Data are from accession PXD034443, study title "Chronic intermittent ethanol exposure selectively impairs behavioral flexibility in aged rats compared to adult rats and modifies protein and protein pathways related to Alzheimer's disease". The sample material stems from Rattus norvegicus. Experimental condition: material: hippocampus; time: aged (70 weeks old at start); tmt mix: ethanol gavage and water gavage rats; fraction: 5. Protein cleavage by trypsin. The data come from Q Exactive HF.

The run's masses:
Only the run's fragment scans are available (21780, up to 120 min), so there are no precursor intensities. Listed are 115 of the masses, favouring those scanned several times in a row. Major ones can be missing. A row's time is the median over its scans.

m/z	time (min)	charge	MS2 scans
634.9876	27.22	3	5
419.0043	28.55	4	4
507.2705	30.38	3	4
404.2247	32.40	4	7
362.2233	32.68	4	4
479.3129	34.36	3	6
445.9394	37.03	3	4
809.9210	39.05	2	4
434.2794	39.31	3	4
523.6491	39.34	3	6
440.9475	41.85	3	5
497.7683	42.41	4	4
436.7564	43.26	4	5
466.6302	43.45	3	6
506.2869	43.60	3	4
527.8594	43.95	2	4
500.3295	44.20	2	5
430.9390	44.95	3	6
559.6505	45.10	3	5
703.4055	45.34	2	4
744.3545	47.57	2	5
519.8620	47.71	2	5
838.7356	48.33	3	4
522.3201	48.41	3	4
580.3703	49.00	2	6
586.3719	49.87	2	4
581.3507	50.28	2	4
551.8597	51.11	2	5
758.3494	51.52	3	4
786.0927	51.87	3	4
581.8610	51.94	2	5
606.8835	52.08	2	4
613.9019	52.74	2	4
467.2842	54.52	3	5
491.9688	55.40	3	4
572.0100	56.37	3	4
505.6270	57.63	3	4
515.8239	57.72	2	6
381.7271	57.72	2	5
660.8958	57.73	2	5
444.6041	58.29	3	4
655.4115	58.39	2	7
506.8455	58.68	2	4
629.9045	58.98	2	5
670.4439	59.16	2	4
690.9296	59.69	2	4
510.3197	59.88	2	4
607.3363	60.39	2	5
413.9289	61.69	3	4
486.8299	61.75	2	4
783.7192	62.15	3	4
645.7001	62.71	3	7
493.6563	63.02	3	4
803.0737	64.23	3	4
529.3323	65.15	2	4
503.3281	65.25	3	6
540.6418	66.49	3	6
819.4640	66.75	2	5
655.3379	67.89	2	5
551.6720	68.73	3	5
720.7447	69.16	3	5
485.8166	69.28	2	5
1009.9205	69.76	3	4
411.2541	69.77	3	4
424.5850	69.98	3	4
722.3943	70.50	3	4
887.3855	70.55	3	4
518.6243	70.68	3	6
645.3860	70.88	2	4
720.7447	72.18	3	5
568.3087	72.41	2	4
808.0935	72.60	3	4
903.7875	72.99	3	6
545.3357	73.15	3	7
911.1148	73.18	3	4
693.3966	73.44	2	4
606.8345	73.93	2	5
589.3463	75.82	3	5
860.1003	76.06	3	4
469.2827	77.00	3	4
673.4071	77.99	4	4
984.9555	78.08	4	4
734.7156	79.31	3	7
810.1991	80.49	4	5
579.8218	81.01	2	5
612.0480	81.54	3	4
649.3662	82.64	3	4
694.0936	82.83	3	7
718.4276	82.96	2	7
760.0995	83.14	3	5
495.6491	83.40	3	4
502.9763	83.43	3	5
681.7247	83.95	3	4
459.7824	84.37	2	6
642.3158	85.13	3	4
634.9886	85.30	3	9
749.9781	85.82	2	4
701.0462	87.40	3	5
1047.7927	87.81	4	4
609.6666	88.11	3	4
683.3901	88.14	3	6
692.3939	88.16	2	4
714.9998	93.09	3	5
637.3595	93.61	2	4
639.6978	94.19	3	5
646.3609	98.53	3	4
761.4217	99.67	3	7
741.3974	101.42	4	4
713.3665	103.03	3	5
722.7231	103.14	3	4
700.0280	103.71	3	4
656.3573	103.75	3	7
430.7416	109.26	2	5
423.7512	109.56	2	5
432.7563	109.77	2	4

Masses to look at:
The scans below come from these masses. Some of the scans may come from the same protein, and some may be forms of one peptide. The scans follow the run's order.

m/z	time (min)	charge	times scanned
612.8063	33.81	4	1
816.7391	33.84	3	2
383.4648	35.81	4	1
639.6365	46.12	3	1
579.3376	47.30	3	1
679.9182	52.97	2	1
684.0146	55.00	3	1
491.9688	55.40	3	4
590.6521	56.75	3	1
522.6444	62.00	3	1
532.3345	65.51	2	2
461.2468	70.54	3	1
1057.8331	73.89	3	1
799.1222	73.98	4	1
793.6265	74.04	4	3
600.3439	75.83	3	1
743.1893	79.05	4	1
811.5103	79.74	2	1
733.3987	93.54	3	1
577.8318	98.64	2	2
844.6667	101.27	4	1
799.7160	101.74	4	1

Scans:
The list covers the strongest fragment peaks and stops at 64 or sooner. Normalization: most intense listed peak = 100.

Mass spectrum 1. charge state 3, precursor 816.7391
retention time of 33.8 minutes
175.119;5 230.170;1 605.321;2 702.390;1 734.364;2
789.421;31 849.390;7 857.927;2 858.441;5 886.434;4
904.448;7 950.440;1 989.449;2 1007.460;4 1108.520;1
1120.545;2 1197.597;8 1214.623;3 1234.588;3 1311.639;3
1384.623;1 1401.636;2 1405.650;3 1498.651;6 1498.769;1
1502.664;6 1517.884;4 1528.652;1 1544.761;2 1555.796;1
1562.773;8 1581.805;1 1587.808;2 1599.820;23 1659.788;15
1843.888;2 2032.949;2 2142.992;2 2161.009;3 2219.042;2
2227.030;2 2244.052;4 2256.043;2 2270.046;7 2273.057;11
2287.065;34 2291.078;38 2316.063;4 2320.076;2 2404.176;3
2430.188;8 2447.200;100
Call: [TMTpro]-GNEEDTGLNPGRDSATNQIR [0.99]
Identified fragments: 175.119 (y1), 702.390 (y6), 789.421 (y7), 904.448 (y8), 1214.623 (y11), 1498.769 (y14), 1599.820 (y15), 857.927 (y16(2+)), 1843.888 (y17), 605.321 (b3), 734.364 (b4), 849.390 (b5), 950.440 (b6), 1007.460 (b7), 1120.545 (b8), 1234.588 (b9), 1544.761 (b12), 1659.788 (b13), 2032.949 (b17), 2161.009 (b18), 886.434 (y8-H2O), 1197.597 (y11-NH3), 1311.639 (y12-NH3), 1581.805 (y15-H2O), 989.449 (b7-H2O), 2142.992 (b18-H2O)

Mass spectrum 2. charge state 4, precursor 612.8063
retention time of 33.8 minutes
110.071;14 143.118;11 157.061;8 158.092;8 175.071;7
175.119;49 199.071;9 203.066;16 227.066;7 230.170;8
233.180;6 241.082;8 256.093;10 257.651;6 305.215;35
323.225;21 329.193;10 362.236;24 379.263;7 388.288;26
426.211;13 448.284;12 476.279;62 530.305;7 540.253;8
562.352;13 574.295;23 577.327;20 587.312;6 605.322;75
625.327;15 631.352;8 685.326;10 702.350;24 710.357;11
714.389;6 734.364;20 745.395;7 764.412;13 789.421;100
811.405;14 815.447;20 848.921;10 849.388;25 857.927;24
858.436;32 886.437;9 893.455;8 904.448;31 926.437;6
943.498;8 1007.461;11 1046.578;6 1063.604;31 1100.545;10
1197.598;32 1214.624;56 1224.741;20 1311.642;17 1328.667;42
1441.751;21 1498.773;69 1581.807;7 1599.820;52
Same neutral mass as scan 1, in a different charge state and at about the same time. Recurring here: scan 1's b7, y1, y7, y8, y11, y14, y15 and y16(2+).
Call: [TMTpro]-GNEEDTGLNPGRDSATNQIR [0.99]
Identified fragments: 175.119 (y1), 530.305 (y4), 631.352 (y5), 789.421 (y7), 904.448 (y8), 1214.624 (y11), 1328.667 (y12), 1441.751 (y13), 1498.773 (y14), 1599.820 (y15), 857.927 (y16(2+)), 362.236 (b1), 476.279 (b2), 605.322 (b3), 734.364 (b4), 849.388 (b5), 1007.461 (b7), 158.092 (y1-NH3), 886.437 (y8-H2O), 1100.545 (y10-NH3), 1197.598 (y11-NH3), 1311.642 (y12-NH3), 1581.807 (y15-H2O), 848.921 (y16-H2O(2+)), 587.312 (b3-H2O), 448.284 (a2), 577.327 (a3), 175.071 (internal DS-CO), 203.066 (internal DS), 426.211 (internal PGRD), 305.215 (intact tag), 858.436 (y16(2+) iso1)

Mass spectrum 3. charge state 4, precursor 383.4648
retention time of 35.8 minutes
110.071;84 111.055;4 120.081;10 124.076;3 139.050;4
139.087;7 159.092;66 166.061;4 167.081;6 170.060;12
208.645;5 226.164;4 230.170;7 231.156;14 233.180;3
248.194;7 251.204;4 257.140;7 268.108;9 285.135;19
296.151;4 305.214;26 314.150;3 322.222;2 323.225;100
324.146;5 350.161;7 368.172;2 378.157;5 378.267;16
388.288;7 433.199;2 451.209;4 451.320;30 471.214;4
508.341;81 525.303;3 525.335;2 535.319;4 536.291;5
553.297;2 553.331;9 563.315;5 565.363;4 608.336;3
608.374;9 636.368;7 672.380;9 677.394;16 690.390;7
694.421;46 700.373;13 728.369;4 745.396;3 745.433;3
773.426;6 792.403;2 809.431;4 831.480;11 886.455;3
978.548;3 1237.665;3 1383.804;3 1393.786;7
Call: [TMTpro]-M[Oxidation]TFHWGK[TMTpro] [0.99]
Identified fragments: 451.320 (y1), 226.164 (y1(2+)), 508.341 (y2), 694.421 (y3), 831.480 (y4), 978.548 (y5), 553.297 (b2), 700.373 (b3), 677.394 (y3-NH3), 636.368 (b3-CH4SO), 773.426 (b4-CH4SO), 525.303 (a2), 257.140 (internal FH-CO), 285.135 (internal FH), 296.151 (internal HW-CO), 324.146 (internal HW), 471.214 (internal FHW), 110.071 (imm(H)), 120.081 (imm(F)), 159.092 (imm(W)), 305.214 (intact tag)

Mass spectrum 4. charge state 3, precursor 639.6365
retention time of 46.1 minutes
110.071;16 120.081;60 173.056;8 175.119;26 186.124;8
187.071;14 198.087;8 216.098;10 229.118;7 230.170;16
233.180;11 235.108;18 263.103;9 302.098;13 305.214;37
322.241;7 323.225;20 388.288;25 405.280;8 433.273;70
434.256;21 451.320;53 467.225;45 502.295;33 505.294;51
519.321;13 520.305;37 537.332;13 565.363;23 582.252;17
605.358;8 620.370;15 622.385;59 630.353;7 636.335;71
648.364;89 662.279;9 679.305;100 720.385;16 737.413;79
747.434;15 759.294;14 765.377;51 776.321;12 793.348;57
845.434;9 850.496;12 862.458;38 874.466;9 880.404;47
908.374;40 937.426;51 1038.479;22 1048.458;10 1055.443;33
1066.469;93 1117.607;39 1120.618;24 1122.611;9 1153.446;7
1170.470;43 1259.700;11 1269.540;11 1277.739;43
Call: [TMTpro]-QSQVDFDNPDYER [0.99]
Identified fragments: 175.119 (y1), 467.225 (y3), 582.252 (y4), 679.305 (y5), 793.348 (y6), 908.374 (y7), 1055.443 (y8), 1170.470 (y9), 1269.540 (y10), 433.273 (b1), 520.305 (b2), 648.364 (b3), 747.434 (b4), 862.458 (b5), 662.279 (y5-NH3), 776.321 (y6-NH3), 1153.446 (y9-NH3), 502.295 (b2-H2O), 630.353 (b3-H2O), 845.434 (b5-NH3), 405.280 (a1), 620.370 (a3), 198.087 (internal SQ-H2O), 216.098 (internal SQ), 235.108 (internal DF-CO), 263.103 (internal DF), 120.081 (imm(F)), 305.214 (intact tag)

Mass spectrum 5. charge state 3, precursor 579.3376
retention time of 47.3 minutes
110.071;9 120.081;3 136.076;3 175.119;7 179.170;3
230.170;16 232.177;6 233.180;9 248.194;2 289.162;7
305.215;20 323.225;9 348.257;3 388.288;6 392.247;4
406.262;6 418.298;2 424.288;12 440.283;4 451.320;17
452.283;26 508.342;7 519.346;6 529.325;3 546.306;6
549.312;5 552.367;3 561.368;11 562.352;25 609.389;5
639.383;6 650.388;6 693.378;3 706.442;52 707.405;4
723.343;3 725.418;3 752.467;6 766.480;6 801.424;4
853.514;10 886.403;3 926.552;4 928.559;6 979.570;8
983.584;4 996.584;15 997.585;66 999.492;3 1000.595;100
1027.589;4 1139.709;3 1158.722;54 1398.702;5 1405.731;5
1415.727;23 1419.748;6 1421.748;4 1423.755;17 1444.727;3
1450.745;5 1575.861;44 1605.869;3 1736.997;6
Call: [TMTpro]-K[TMTpro]LYGFTENR [0.90]
Identified fragments: 175.119 (y1), 289.162 (y2), 723.343 (y6), 886.403 (y7), 999.492 (y8), 120.081 (imm(F)), 136.076 (imm(Y)), 305.215 (intact tag)

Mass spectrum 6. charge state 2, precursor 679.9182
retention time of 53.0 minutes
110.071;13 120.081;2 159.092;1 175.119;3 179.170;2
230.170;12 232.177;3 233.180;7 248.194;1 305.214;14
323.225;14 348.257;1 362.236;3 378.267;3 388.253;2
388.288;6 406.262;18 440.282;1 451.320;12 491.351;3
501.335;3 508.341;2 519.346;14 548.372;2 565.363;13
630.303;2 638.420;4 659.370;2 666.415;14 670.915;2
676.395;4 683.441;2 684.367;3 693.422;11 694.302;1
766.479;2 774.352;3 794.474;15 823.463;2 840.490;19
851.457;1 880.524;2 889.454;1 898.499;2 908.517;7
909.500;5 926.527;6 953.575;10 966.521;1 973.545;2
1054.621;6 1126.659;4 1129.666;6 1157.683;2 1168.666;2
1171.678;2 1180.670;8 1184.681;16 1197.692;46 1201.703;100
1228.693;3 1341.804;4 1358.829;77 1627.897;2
Call: [TMTpro]-IFQASGK[TMTpro] [0.75]
Identified fragments: 451.320 (y1), 508.341 (y2), 666.415 (y4), 794.474 (y5), 565.363 (b2), 693.422 (b3), 908.517 (b6), 676.395 (b3-NH3), 880.524 (a6), 670.915 (precursor-H2O(2+)), 1358.829 (precursor), 120.081 (imm(F)), 305.214 (intact tag)

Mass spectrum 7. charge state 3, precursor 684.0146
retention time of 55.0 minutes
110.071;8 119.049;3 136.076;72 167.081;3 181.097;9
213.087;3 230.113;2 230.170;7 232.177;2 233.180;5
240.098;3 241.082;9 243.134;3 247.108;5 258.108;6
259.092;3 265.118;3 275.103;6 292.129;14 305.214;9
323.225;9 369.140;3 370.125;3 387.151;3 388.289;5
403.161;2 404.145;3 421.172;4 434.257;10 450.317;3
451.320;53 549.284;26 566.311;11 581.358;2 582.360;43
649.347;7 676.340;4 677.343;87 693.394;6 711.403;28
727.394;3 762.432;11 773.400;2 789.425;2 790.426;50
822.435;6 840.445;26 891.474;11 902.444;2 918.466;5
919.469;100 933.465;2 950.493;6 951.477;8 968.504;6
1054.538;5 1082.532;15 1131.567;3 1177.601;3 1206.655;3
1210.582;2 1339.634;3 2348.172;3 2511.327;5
Call: [TMTpro]-EDQLEYQEEMK[TMTpro] [0.99]
Identified fragments: 451.320 (y1), 582.360 (y2), 711.403 (y3), 840.445 (y4), 968.504 (y5), 1131.567 (y6), 434.257 (b1), 549.284 (b2), 677.343 (b3), 790.426 (b4), 919.469 (b5), 1082.532 (b6), 1210.582 (b7), 1339.634 (b8), 693.394 (y3-H2O), 822.435 (y4-H2O), 950.493 (y5-H2O), 951.477 (y5-NH3), 773.400 (b4-NH3), 902.444 (b5-NH3), 649.347 (a3), 762.432 (a4), 891.474 (a5), 1054.538 (a6), 230.113 (internal QE-CO), 240.098 (internal QE-H2O), 241.082 (internal EE-H2O), 243.134 (internal LE), 258.108 (internal QE), 259.092 (internal EE), 292.129 (internal YQ), 369.140 (internal QEE-H2O), 387.151 (internal QEE), 403.161 (internal EYQ-H2O), 421.172 (internal EYQ), 136.076 (imm(Y)), 305.214 (intact tag)

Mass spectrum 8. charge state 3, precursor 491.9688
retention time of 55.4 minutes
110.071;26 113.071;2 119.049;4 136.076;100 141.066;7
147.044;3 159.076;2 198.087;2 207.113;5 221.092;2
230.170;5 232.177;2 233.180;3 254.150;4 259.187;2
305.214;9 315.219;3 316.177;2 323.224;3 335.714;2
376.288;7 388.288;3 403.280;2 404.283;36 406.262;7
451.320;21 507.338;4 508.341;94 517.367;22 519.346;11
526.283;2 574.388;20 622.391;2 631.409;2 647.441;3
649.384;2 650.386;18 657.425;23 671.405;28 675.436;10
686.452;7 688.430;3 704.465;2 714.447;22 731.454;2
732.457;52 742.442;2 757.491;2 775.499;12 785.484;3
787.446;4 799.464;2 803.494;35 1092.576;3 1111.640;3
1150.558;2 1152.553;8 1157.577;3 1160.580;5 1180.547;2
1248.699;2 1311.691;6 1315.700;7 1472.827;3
Call: [TMTpro]-VLGTGAYGK[TMTpro] [0.99]
Identified fragments: 451.320 (y1), 508.341 (y2), 671.405 (y3), 742.442 (y4), 799.464 (y5), 404.283 (b1), 517.367 (b2), 574.388 (b3), 675.436 (b4), 732.457 (b5), 803.494 (b6), 657.425 (b4-H2O), 714.447 (b5-H2O), 785.484 (b6-H2O), 376.288 (a1), 647.441 (a4), 704.465 (a5), 775.499 (a6), 141.066 (internal GT-H2O), 159.076 (internal GT), 221.092 (internal YG), 136.076 (imm(Y)), 305.214 (intact tag)

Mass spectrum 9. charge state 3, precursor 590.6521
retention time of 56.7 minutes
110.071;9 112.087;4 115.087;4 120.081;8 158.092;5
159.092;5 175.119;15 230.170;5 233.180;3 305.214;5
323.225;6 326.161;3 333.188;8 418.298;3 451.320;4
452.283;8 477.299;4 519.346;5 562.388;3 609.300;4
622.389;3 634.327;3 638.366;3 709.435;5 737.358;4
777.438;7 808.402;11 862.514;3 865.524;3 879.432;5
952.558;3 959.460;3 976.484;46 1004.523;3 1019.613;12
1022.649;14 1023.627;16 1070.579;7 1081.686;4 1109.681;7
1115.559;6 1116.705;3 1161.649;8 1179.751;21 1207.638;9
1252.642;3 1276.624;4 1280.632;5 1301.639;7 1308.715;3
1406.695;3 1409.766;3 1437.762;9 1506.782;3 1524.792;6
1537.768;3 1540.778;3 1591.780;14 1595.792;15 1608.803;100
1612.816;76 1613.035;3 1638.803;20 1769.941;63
Call: [TMTpro]-FWRPAAQFESAR [0.99]
Identified fragments: 175.119 (y1), 333.188 (y3), 609.300 (y5), 737.358 (y6), 808.402 (y7), 879.432 (y8), 976.484 (y9), 452.283 (b1), 638.366 (b2), 1161.649 (b7), 1308.715 (b8), 1437.762 (b9), 1524.792 (b10), 158.092 (y1-NH3), 959.460 (y9-NH3), 1115.559 (y10-NH3), 1301.639 (y11-NH3), 777.438 (b3-NH3), 1506.782 (b10-H2O), 1409.766 (a9), 1769.941 (precursor), 112.087 (imm(R-NH3)), 120.081 (imm(F)), 159.092 (imm(W)), 305.214 (intact tag)

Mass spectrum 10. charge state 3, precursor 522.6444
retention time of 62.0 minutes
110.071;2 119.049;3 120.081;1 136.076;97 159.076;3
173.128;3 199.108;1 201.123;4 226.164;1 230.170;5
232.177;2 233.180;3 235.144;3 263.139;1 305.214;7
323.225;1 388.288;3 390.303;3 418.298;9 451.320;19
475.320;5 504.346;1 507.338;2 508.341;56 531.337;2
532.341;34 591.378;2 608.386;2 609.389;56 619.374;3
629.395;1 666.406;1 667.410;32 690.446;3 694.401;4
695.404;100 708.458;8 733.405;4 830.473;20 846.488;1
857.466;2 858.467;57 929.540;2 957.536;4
Call: [TMTpro]-LGGYYVTGK[TMTpro] [0.99]
Identified fragments: 451.320 (y1), 226.164 (y1(2+)), 508.341 (y2), 609.389 (y3), 708.458 (y4), 418.298 (b1), 475.320 (b2), 532.341 (b3), 695.404 (b4), 858.467 (b5), 957.536 (b6), 591.378 (y3-H2O), 690.446 (y4-H2O), 390.303 (a1), 504.346 (a3), 667.410 (a4), 830.473 (a5), 929.540 (a6), 159.076 (internal TG), 173.128 (internal VT-CO), 201.123 (internal VT), 235.144 (internal YV-CO), 263.139 (internal YV), 136.076 (imm(Y)), 305.214 (intact tag)

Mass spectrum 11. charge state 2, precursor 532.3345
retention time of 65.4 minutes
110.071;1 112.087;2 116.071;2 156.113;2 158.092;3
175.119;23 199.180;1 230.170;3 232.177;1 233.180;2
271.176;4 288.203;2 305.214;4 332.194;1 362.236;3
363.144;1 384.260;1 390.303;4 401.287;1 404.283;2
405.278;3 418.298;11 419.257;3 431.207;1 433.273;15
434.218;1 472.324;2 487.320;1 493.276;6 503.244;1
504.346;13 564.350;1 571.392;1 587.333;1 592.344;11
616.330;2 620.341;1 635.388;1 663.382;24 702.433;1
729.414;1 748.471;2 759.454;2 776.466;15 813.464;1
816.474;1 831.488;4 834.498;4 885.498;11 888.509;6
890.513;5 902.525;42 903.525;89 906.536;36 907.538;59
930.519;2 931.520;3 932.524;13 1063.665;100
Call: [TMTpro]-GMVALLR [0.99]
Identified fragments: 175.119 (y1), 288.203 (y2), 401.287 (y3), 472.324 (y4), 571.392 (y5), 702.433 (y6), 362.236 (b1), 493.276 (b2), 592.344 (b3), 663.382 (b4), 776.466 (b5), 158.092 (y1-NH3), 271.176 (y2-NH3), 384.260 (y3-NH3), 564.350 (a3), 635.388 (a4), 748.471 (a5), 1063.665 (precursor), 112.087 (imm(R-NH3)), 305.214 (intact tag)

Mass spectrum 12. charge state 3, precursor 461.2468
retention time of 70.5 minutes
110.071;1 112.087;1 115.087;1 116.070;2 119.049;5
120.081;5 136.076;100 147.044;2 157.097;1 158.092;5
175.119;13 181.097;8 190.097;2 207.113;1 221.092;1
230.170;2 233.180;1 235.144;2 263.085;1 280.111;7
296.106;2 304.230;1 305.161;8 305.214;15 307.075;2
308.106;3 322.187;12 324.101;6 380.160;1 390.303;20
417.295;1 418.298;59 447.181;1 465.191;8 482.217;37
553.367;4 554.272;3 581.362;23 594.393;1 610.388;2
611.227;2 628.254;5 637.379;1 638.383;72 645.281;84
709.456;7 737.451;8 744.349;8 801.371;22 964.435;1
Call: [TMTpro]-LYGVYC[Carbamidomethyl]FR [0.99]
Identified fragments: 175.119 (y1), 322.187 (y2), 482.217 (y3), 645.281 (y4), 744.349 (y5), 801.371 (y6), 964.435 (y7), 418.298 (b1), 581.362 (b2), 638.383 (b3), 737.451 (b4), 158.092 (y1-NH3), 305.161 (y2-NH3), 465.191 (y3-NH3), 628.254 (y4-NH3), 390.303 (a1), 553.367 (a2), 610.388 (a3), 709.456 (a4), 157.097 (internal GV), 221.092 (internal YG), 280.111 (internal C[Carbamidomethyl]F-CO), 296.106 (internal YC[Carbamidomethyl]-CO), 308.106 (internal C[Carbamidomethyl]F), 324.101 (internal YC[Carbamidomethyl]), 112.087 (imm(R-NH3)), 120.081 (imm(F)), 136.076 (imm(Y)), 305.214 (intact tag)

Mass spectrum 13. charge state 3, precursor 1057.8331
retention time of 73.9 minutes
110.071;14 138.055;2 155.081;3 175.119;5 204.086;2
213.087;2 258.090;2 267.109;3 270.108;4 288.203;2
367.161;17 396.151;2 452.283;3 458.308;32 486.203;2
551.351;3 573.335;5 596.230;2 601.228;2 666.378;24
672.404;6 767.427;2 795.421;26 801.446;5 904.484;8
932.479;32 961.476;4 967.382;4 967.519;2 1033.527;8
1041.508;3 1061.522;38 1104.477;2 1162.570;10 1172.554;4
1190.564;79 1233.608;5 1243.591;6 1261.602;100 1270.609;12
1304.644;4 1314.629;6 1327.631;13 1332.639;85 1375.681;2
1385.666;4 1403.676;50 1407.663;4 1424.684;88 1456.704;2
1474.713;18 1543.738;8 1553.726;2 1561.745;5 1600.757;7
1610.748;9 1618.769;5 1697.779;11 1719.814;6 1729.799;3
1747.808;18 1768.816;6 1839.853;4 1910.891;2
Call: [TMTpro]-FVDEHEEAAAASGEPGPDPC[Carbamidomethyl]EVDGLLR [0.99]
Identified fragments: 175.119 (y1), 288.203 (y2), 458.308 (y4), 573.335 (y5), 672.404 (y6), 801.446 (y7), 961.476 (y8), 1270.609 (y11), 1327.631 (y12), 1424.684 (y13), 1553.726 (y14), 1610.748 (y15), 1697.779 (y16), 1768.816 (y17), 1839.853 (y18), 1910.891 (y19), 452.283 (b1), 551.351 (b2), 666.378 (b3), 795.421 (b4), 932.479 (b5), 1061.522 (b6), 1190.564 (b7), 1261.602 (b8), 1332.639 (b9), 1403.676 (b10), 1474.713 (b11), 1561.745 (b12), 1618.769 (b13), 1747.808 (b14), 1041.508 (y9-NH3), 1407.663 (y13-NH3), 1172.554 (b7-H2O), 1243.591 (b8-H2O), 1314.629 (b9-H2O), 1385.666 (b10-H2O), 1456.704 (b11-H2O), 1543.738 (b12-H2O), 1600.757 (b13-H2O), 1729.799 (b14-H2O), 767.427 (a4), 904.484 (a5), 1033.527 (a6), 1162.570 (a7), 1233.608 (a8), 1304.644 (a9), 1375.681 (a10), 1719.814 (a14), 155.081 (internal PG), 213.087 (internal PD), 258.090 (internal PC[Carbamidomethyl]), 267.109 (internal EH), 270.108 (internal GPD), 367.161 (internal PGPD), 396.151 (internal EHE), 486.203 (internal PC[Carbamidomethyl]EV), 601.228 (internal PC[Carbamidomethyl]EVD), 110.071 (imm(H))

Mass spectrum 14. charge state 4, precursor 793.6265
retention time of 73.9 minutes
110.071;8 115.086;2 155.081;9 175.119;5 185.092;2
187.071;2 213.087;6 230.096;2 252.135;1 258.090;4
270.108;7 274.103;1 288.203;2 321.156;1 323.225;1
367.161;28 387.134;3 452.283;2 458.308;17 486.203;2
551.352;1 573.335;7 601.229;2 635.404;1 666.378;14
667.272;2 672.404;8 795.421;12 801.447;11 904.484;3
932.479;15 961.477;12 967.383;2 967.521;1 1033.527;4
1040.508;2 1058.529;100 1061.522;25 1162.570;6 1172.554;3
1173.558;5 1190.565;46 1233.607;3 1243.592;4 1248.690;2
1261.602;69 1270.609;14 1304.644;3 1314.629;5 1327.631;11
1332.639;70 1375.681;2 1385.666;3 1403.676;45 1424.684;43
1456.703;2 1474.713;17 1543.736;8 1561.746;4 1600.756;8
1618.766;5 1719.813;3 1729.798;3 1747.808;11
Same neutral mass as scan 13, in a different charge state and at about the same time. Shared peaks include scan 13's y4, y5, y6, y7, y8, y11, y12 and y13.
Call: [TMTpro]-FVDEHEEAAAASGEPGPDPC[Carbamidomethyl]EVDGLLR [0.99]
Identified fragments: 175.119 (y1), 288.203 (y2), 458.308 (y4), 573.335 (y5), 672.404 (y6), 801.447 (y7), 961.477 (y8), 1058.529 (y9), 1173.558 (y10), 1270.609 (y11), 1327.631 (y12), 1424.684 (y13), 452.283 (b1), 551.352 (b2), 666.378 (b3), 795.421 (b4), 932.479 (b5), 1061.522 (b6), 1190.565 (b7), 1261.602 (b8), 1332.639 (b9), 1403.676 (b10), 1474.713 (b11), 1561.746 (b12), 1618.766 (b13), 1747.808 (b14), 1172.554 (b7-H2O), 1243.592 (b8-H2O), 1314.629 (b9-H2O), 1385.666 (b10-H2O), 1456.703 (b11-H2O), 1543.736 (b12-H2O), 1600.756 (b13-H2O), 1729.798 (b14-H2O), 904.484 (a5), 1033.527 (a6), 1162.570 (a7), 1233.607 (a8), 1304.644 (a9), 1375.681 (a10), 1719.813 (a14), 155.081 (internal PG), 185.092 (internal PD-CO), 187.071 (internal GE), 213.087 (internal PD), 230.096 (internal PC[Carbamidomethyl]-CO), 252.135 (internal PGP), 258.090 (internal PC[Carbamidomethyl]), 270.108 (internal GPD), 274.103 (internal SGE), 367.161 (internal PGPD), 387.134 (internal PC[Carbamidomethyl]E), 486.203 (internal PC[Carbamidomethyl]EV), 601.229 (internal PC[Carbamidomethyl]EVD), 110.071 (imm(H))

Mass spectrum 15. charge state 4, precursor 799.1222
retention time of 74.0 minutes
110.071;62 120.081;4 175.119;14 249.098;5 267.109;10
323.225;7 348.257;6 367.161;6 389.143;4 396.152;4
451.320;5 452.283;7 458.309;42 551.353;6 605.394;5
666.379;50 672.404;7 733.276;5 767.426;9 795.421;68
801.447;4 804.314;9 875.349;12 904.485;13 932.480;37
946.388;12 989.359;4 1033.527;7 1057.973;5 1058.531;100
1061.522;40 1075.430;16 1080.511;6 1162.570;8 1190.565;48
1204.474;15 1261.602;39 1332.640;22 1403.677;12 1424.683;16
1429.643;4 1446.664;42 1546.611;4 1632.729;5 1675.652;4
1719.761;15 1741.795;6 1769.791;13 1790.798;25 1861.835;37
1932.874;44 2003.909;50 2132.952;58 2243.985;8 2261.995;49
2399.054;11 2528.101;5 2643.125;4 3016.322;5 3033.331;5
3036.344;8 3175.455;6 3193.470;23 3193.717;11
Compared with scan 13, the neutral mass is about 21.98 Da heavier. Shared peaks include that scan's b8, b9, b10, y1, y4, y6, y7 and y13. Moved by the same mass: scan 13's b14 to 1769.791, y15 to 1632.729, y16 to 1719.761, y17 to 1790.798, y18 to 1861.835.
Call: [TMTpro]-FVDEHEEAAAASGEPGPDPC[Carbamidomethyl]EVDGLLR with a sodium ion in place of a proton (+21.982 Da) (unlocalised) [0.90]
Identified fragments: 175.119 (y1), 458.309 (y4), 672.404 (y6), 801.447 (y7), 1058.531 (y9), 1424.683 (y13), 1632.729 (y15), 1719.761 (y16), 1790.798 (y17), 1861.835 (y18), 1932.874 (y19), 2003.909 (y20), 2132.952 (y21), 2261.995 (y22), 2399.054 (y23), 2528.101 (y24), 2643.125 (y25), 452.283 (b1), 551.353 (b2), 666.379 (b3), 795.421 (b4), 932.480 (b5), 1061.522 (b6), 1190.565 (b7), 1261.602 (b8), 1332.640 (b9), 1403.677 (b10), 1769.791 (b14), 1057.973 (y21-H2O(2+)), 2243.985 (y22-H2O), 767.426 (a4), 904.485 (a5), 1033.527 (a6), 1162.570 (a7), 1741.795 (a14), 3193.470 (precursor), 249.098 (internal EH-H2O), 267.109 (internal EH), 367.161 (internal PGPD), 396.152 (internal EHE), 110.071 (imm(H)), 120.081 (imm(F))

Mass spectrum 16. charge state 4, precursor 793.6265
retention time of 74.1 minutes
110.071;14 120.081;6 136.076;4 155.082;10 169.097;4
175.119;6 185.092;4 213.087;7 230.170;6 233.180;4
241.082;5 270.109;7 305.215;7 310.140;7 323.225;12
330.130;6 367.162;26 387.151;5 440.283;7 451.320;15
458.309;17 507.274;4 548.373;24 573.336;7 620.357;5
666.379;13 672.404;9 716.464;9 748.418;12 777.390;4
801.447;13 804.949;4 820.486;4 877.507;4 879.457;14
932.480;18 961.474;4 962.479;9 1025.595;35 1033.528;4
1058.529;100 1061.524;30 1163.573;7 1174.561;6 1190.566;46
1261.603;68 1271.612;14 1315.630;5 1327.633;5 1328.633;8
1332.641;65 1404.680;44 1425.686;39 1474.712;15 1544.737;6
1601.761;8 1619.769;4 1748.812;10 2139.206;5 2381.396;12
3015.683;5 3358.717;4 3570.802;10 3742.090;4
Same precursor as scan 14 and at about the same time. The peaks in common include that scan's y1, y4, y5, y6, y7, y8, y9 and y12.
Call: [TMTpro]-FVDEHEEAAAASGEPGPDPC[Carbamidomethyl]EVDGLLR [0.99]
Identified fragments: 175.119 (y1), 458.309 (y4), 573.336 (y5), 672.404 (y6), 801.447 (y7), 961.474 (y8), 1058.529 (y9), 1327.633 (y12), 666.379 (b3), 932.480 (b5), 1061.524 (b6), 1190.566 (b7), 1261.603 (b8), 1332.641 (b9), 1474.712 (b11), 1033.528 (a6), 155.082 (internal PG), 185.092 (internal PD-CO), 213.087 (internal PD), 270.109 (internal GPD), 310.140 (internal PDP), 330.130 (internal EEA), 367.162 (internal PGPD), 110.071 (imm(H)), 120.081 (imm(F)), 305.215 (intact tag)

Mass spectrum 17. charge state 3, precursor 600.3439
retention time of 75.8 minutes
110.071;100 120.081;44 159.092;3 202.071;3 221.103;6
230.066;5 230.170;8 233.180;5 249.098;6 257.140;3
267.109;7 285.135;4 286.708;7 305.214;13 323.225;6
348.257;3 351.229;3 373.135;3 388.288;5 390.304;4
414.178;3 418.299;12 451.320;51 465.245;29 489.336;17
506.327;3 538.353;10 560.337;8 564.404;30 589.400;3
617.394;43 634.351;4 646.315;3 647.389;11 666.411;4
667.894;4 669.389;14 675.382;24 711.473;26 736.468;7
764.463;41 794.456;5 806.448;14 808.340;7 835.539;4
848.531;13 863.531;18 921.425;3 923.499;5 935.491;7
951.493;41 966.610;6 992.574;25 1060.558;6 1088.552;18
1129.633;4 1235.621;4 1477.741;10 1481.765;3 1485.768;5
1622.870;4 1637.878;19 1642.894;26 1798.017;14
Call: [TMTpro]-C[Carbamidomethyl]PLFEHFLK[TMTpro] [0.99]
Identified fragments: 451.320 (y1), 564.404 (y2), 711.473 (y3), 848.531 (y4), 667.894 (y8(2+)), 465.245 (b1), 675.382 (b3), 951.493 (b5), 1088.552 (b6), 1235.621 (b7), 647.389 (a3), 923.499 (a5), 1060.558 (a6), 249.098 (internal EH-H2O), 257.140 (internal HF-CO), 267.109 (internal EH), 285.135 (internal HF), 414.178 (internal FEH), 110.071 (imm(H)), 120.081 (imm(F)), 305.214 (intact tag)

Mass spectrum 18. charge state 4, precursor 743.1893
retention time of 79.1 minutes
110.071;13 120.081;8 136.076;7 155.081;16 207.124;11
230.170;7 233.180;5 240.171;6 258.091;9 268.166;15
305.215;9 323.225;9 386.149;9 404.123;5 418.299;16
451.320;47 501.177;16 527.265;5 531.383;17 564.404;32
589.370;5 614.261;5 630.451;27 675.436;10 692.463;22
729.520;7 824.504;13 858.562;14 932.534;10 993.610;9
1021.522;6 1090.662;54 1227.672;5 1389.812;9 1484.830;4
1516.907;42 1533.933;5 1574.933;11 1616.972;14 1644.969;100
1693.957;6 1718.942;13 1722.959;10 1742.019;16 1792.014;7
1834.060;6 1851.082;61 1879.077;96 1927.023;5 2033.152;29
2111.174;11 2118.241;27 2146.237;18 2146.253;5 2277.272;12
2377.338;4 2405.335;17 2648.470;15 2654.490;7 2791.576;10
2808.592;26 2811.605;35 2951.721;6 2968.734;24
Call: [TMTpro]-LIVVEYRPLEQPHPGIMQLK[TMTpro] isolated at M+1 [0.99]
Identified fragments: 451.320 (y1), 564.404 (y2), 692.463 (y3), 993.610 (y6), 1090.662 (y7), 1792.014 (y13), 2111.174 (y15), 418.299 (b1), 531.383 (b2), 630.451 (b3), 729.520 (b4), 858.562 (b5), 589.370 (b7(2+)), 1516.907 (b10), 1644.969 (b11), 1742.019 (b12), 1879.077 (b13), 2033.152 (b15), 2146.237 (b16), 2277.272 (b17), 2405.335 (b18), 675.436 (y3-NH3), 1616.972 (a11), 1851.082 (a13), 2118.241 (a16), 2377.338 (a18), 2968.734 (precursor), 155.081 (internal PG), 268.166 (internal PGI), 527.265 (internal PGIMQ), 110.071 (imm(H)), 136.076 (imm(Y)), 305.215 (intact tag)

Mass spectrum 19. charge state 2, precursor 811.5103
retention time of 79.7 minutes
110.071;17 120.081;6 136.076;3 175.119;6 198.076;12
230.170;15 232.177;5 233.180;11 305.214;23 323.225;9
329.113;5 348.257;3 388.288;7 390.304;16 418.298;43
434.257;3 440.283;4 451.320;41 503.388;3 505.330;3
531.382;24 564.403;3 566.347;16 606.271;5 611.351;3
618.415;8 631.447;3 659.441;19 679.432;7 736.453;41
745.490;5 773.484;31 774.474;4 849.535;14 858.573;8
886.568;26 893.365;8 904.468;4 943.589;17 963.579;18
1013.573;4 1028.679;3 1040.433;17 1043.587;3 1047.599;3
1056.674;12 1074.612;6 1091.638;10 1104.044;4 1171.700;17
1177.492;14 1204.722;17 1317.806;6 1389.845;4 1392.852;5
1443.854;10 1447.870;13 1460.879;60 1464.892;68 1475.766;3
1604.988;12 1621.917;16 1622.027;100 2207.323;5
Call: [TMTpro]-LLQNIGIDK[TMTpro] [0.99]
Identified fragments: 451.320 (y1), 566.347 (y2), 679.432 (y3), 736.453 (y4), 849.535 (y5), 963.579 (y6), 1091.638 (y7), 1204.722 (y8), 418.298 (b1), 531.382 (b2), 659.441 (b3), 773.484 (b4), 886.568 (b5), 943.589 (b6), 1056.674 (b7), 1171.700 (b8), 1074.612 (y7-NH3), 390.304 (a1), 503.388 (a2), 631.447 (a3), 745.490 (a4), 858.573 (a5), 1028.679 (a7), 305.214 (intact tag)

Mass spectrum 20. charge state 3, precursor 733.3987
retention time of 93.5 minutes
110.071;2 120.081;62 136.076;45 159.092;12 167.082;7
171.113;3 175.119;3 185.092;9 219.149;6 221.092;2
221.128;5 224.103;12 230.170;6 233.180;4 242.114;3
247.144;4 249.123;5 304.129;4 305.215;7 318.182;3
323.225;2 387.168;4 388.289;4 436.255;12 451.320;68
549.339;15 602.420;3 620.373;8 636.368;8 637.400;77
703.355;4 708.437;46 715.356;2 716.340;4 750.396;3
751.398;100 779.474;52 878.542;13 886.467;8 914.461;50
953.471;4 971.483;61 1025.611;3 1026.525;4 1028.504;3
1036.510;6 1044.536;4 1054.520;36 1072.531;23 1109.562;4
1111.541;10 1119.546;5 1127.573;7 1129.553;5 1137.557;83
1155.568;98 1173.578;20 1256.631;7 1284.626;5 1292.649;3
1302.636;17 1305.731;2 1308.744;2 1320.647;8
Call: [TMTpro]-MLSDYGTTFVAAWK[TMTpro] [0.99]
Identified fragments: 451.320 (y1), 637.400 (y2), 708.437 (y3), 779.474 (y4), 878.542 (y5), 1025.611 (y6), 436.255 (b1), 549.339 (b2), 636.368 (b3), 751.398 (b4), 914.461 (b5), 971.483 (b6), 1072.531 (b7), 1173.578 (b8), 1320.647 (b9), 620.373 (y2-NH3), 953.471 (b6-H2O), 1054.520 (b7-H2O), 1155.568 (b8-H2O), 1302.636 (b9-H2O), 886.467 (a5), 1044.536 (a7), 1292.649 (a9), 171.113 (internal VA), 219.149 (internal FV-CO), 221.092 (internal YG), 221.128 (internal TF-CO), 247.144 (internal FV), 249.123 (internal TF), 318.182 (internal FVA), 120.081 (imm(F)), 136.076 (imm(Y)), 159.092 (imm(W)), 305.215 (intact tag)

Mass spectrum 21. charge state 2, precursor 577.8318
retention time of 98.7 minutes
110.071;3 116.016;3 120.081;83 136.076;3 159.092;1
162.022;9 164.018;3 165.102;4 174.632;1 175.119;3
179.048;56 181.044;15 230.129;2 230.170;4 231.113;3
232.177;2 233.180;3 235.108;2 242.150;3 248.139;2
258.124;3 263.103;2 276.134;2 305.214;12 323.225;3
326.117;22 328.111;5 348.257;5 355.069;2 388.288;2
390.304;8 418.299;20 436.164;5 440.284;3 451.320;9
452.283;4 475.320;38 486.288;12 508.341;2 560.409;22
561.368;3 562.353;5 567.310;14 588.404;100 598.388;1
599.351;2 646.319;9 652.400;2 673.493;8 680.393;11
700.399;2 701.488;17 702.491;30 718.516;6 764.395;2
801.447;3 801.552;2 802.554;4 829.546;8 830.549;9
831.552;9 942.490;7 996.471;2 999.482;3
Call: [TMTpro]-IGLIQFC[Carbamidomethyl] [0.98]
Identified fragments: 179.048 (y1), 326.117 (y2), 418.299 (b1), 475.320 (b2), 588.404 (b3), 701.488 (b4), 829.546 (b5), 436.164 (y3-H2O), 390.304 (a1), 560.409 (a3), 673.493 (a4), 801.552 (a5), 242.150 (internal IQ), 248.139 (internal QF-CO), 276.134 (internal QF), 120.081 (imm(F)), 305.214 (intact tag)

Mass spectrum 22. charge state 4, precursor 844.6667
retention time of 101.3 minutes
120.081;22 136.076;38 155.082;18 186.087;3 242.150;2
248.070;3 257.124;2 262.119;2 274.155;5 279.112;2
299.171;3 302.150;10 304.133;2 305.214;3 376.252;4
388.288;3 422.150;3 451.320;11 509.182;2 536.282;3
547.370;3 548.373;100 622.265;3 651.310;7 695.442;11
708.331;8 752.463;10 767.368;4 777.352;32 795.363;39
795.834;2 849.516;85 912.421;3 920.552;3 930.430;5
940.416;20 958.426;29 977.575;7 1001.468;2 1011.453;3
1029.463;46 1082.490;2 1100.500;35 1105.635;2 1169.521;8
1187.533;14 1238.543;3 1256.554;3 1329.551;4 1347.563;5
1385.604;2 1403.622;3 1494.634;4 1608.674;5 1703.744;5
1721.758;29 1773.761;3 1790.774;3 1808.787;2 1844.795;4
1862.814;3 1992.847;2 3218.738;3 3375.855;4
Call: [TMTpro]-AC[Carbamidomethyl]DGSYAASC[Carbamidomethyl]FNLSAMFLQGAPGFPK[TMTpro] [0.99]
Identified fragments: 451.320 (y1), 548.373 (y2), 695.442 (y3), 752.463 (y4), 849.516 (y5), 920.552 (y6), 977.575 (y7), 1105.635 (y8), 376.252 (b1), 536.282 (b2), 651.310 (b3), 708.331 (b4), 795.363 (b5), 958.426 (b6), 1029.463 (b7), 1100.500 (b8), 1187.533 (b9), 1347.563 (b10), 1494.634 (b11), 1608.674 (b12), 1721.758 (b13), 1808.787 (b14), 777.352 (b5-H2O), 940.416 (b6-H2O), 1011.453 (b7-H2O), 1082.490 (b8-H2O), 1169.521 (b9-H2O), 1329.551 (b10-H2O), 1703.744 (b13-H2O), 1790.774 (b14-H2O), 1862.814 (b15-NH3), 1992.847 (b16-H2O), 767.368 (a5), 930.430 (a6), 1001.468 (a7), 155.082 (internal PG), 186.087 (internal QG), 242.150 (internal LQ), 248.070 (internal SC[Carbamidomethyl]), 257.124 (internal QGA), 262.119 (internal FN), 299.171 (internal LQG), 302.150 (internal PGF), 422.150 (internal C[Carbamidomethyl]FN), 509.182 (internal SC[Carbamidomethyl]FN), 120.081 (imm(F)), 136.076 (imm(Y)), 305.214 (intact tag)

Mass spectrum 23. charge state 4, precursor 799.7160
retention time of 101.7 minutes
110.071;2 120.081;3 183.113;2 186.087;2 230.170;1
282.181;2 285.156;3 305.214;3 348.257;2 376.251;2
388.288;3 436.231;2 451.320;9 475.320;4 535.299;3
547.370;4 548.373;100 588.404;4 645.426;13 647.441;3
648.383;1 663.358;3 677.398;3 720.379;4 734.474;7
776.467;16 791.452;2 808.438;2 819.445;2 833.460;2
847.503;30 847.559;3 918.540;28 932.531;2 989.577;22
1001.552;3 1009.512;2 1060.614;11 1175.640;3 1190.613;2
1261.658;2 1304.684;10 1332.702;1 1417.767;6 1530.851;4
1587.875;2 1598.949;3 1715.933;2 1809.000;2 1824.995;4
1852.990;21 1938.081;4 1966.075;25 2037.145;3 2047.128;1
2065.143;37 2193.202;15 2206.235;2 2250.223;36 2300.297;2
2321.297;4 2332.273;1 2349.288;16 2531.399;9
Call: [TMTpro]-AVLGMAAAADELLGQHLVQGVISVPK[TMTpro] [0.99]
Identified fragments: 451.320 (y1), 548.373 (y2), 647.441 (y3), 734.474 (y4), 847.559 (y5), 376.251 (b1), 475.320 (b2), 588.404 (b3), 645.426 (b4), 776.467 (b5), 847.503 (b6), 918.540 (b7), 989.577 (b8), 1060.614 (b9), 1175.640 (b10), 1304.684 (b11), 1417.767 (b12), 1530.851 (b13), 1587.875 (b14), 1715.933 (b15), 1852.990 (b16), 1966.075 (b17), 2065.143 (b18), 2193.202 (b19), 2250.223 (b20), 2349.288 (b21), 2047.128 (b18-H2O), 2332.273 (b21-NH3), 2531.399 (b23-H2O), 348.257 (a1), 1824.995 (a16), 1938.081 (a17), 2037.145 (a18), 2321.297 (a21), 186.087 (internal GQ), 285.156 (internal VQG), 436.231 (internal LGQH), 110.071 (imm(H)), 305.214 (intact tag)

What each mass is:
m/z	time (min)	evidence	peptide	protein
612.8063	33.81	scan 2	[TMTpro]-GNEEDTGLNPGRDSATNQIR	Ptprz1
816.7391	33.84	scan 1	[TMTpro]-GNEEDTGLNPGRDSATNQIR	Ptprz1
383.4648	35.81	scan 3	[TMTpro]-M[Oxidation]TFHWGK[TMTpro]	Ptprz1
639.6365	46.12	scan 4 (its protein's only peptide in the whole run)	[TMTpro]-QSQVDFDNPDYER	Hif1an (rests on one peptide)
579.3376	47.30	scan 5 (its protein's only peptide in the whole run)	[TMTpro]-K[TMTpro]LYGFTENR	Mrpl44 (rests on one peptide)
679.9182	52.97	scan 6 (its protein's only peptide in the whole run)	[TMTpro]-IFQASGK[TMTpro] (uncertain)	Itga9, if the peptide is right (rests on one peptide)
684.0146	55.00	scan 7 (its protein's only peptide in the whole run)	[TMTpro]-EDQLEYQEEMK[TMTpro]	Dock9 (rests on one peptide)
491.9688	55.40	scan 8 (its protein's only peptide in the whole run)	[TMTpro]-VLGTGAYGK[TMTpro]	Rps6ka5 (rests on one peptide)
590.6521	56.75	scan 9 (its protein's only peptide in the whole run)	[TMTpro]-FWRPAAQFESAR	Clstn2 (rests on one peptide)
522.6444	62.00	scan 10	[TMTpro]-LGGYYVTGK[TMTpro]	Coa7
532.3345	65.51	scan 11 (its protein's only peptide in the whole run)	[TMTpro]-GMVALLR	Stk32c (rests on one peptide)
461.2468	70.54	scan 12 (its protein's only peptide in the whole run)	[TMTpro]-LYGVYC[Carbamidomethyl]FR	Hapln1 (rests on one peptide)
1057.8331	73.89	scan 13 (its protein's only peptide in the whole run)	[TMTpro]-FVDEHEEAAAASGEPGPDPC[Carbamidomethyl]EVDGLLR	Arpc5l (rests on one peptide)
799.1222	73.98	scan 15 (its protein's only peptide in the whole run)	[TMTpro]-FVDEHEEAAAASGEPGPDPC[Carbamidomethyl]EVDGLLR plus a sodium ion in place of a proton (+21.982 Da), site not determined	Arpc5l (rests on one peptide)
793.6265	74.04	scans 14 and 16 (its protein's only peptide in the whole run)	[TMTpro]-FVDEHEEAAAASGEPGPDPC[Carbamidomethyl]EVDGLLR	Arpc5l (rests on one peptide)
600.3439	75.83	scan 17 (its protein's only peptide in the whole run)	[TMTpro]-C[Carbamidomethyl]PLFEHFLK[TMTpro]	Il1rap (rests on one peptide)
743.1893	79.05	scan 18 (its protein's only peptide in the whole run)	[TMTpro]-LIVVEYRPLEQPHPGIMQLK[TMTpro] isolated at M+1	Il1rap (rests on one peptide)
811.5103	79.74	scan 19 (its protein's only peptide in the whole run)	[TMTpro]-LLQNIGIDK[TMTpro]	Slc39a6 (rests on one peptide)
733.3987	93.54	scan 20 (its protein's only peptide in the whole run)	[TMTpro]-MLSDYGTTFVAAWK[TMTpro]	Avl9 (rests on one peptide)
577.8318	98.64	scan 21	[TMTpro]-IGLIQFC[Carbamidomethyl]	Cct4
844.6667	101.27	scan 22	[TMTpro]-AC[Carbamidomethyl]DGSYAASC[Carbamidomethyl]FNLSAMFLQGAPGFPK[TMTpro]	Coa7
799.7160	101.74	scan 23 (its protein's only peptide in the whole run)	[TMTpro]-AVLGMAAAADELLGQHLVQGVISVPK[TMTpro]	Glyctk (rests on one peptide)

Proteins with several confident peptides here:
- Scans 1, 2 and 3: 2 peptides of Receptor-type tyrosine-protein phosphatase zeta (Ptprz1, Q62656). These scans cover residues 126-132 and 436-455 of its 2316 residues.
- Scans 10 and 22: 2 peptides of Cytochrome c oxidase assembly factor 7 (Coa7, A6JYU7). These scans cover residues 74-82 and 141-166 of its 231 residues.
- Scans 17 and 18: 2 peptides of Interleukin-1 receptor accessory protein (Il1rap, D1M8S3). These scans cover residues 47-55 and 497-516 of its 685 residues.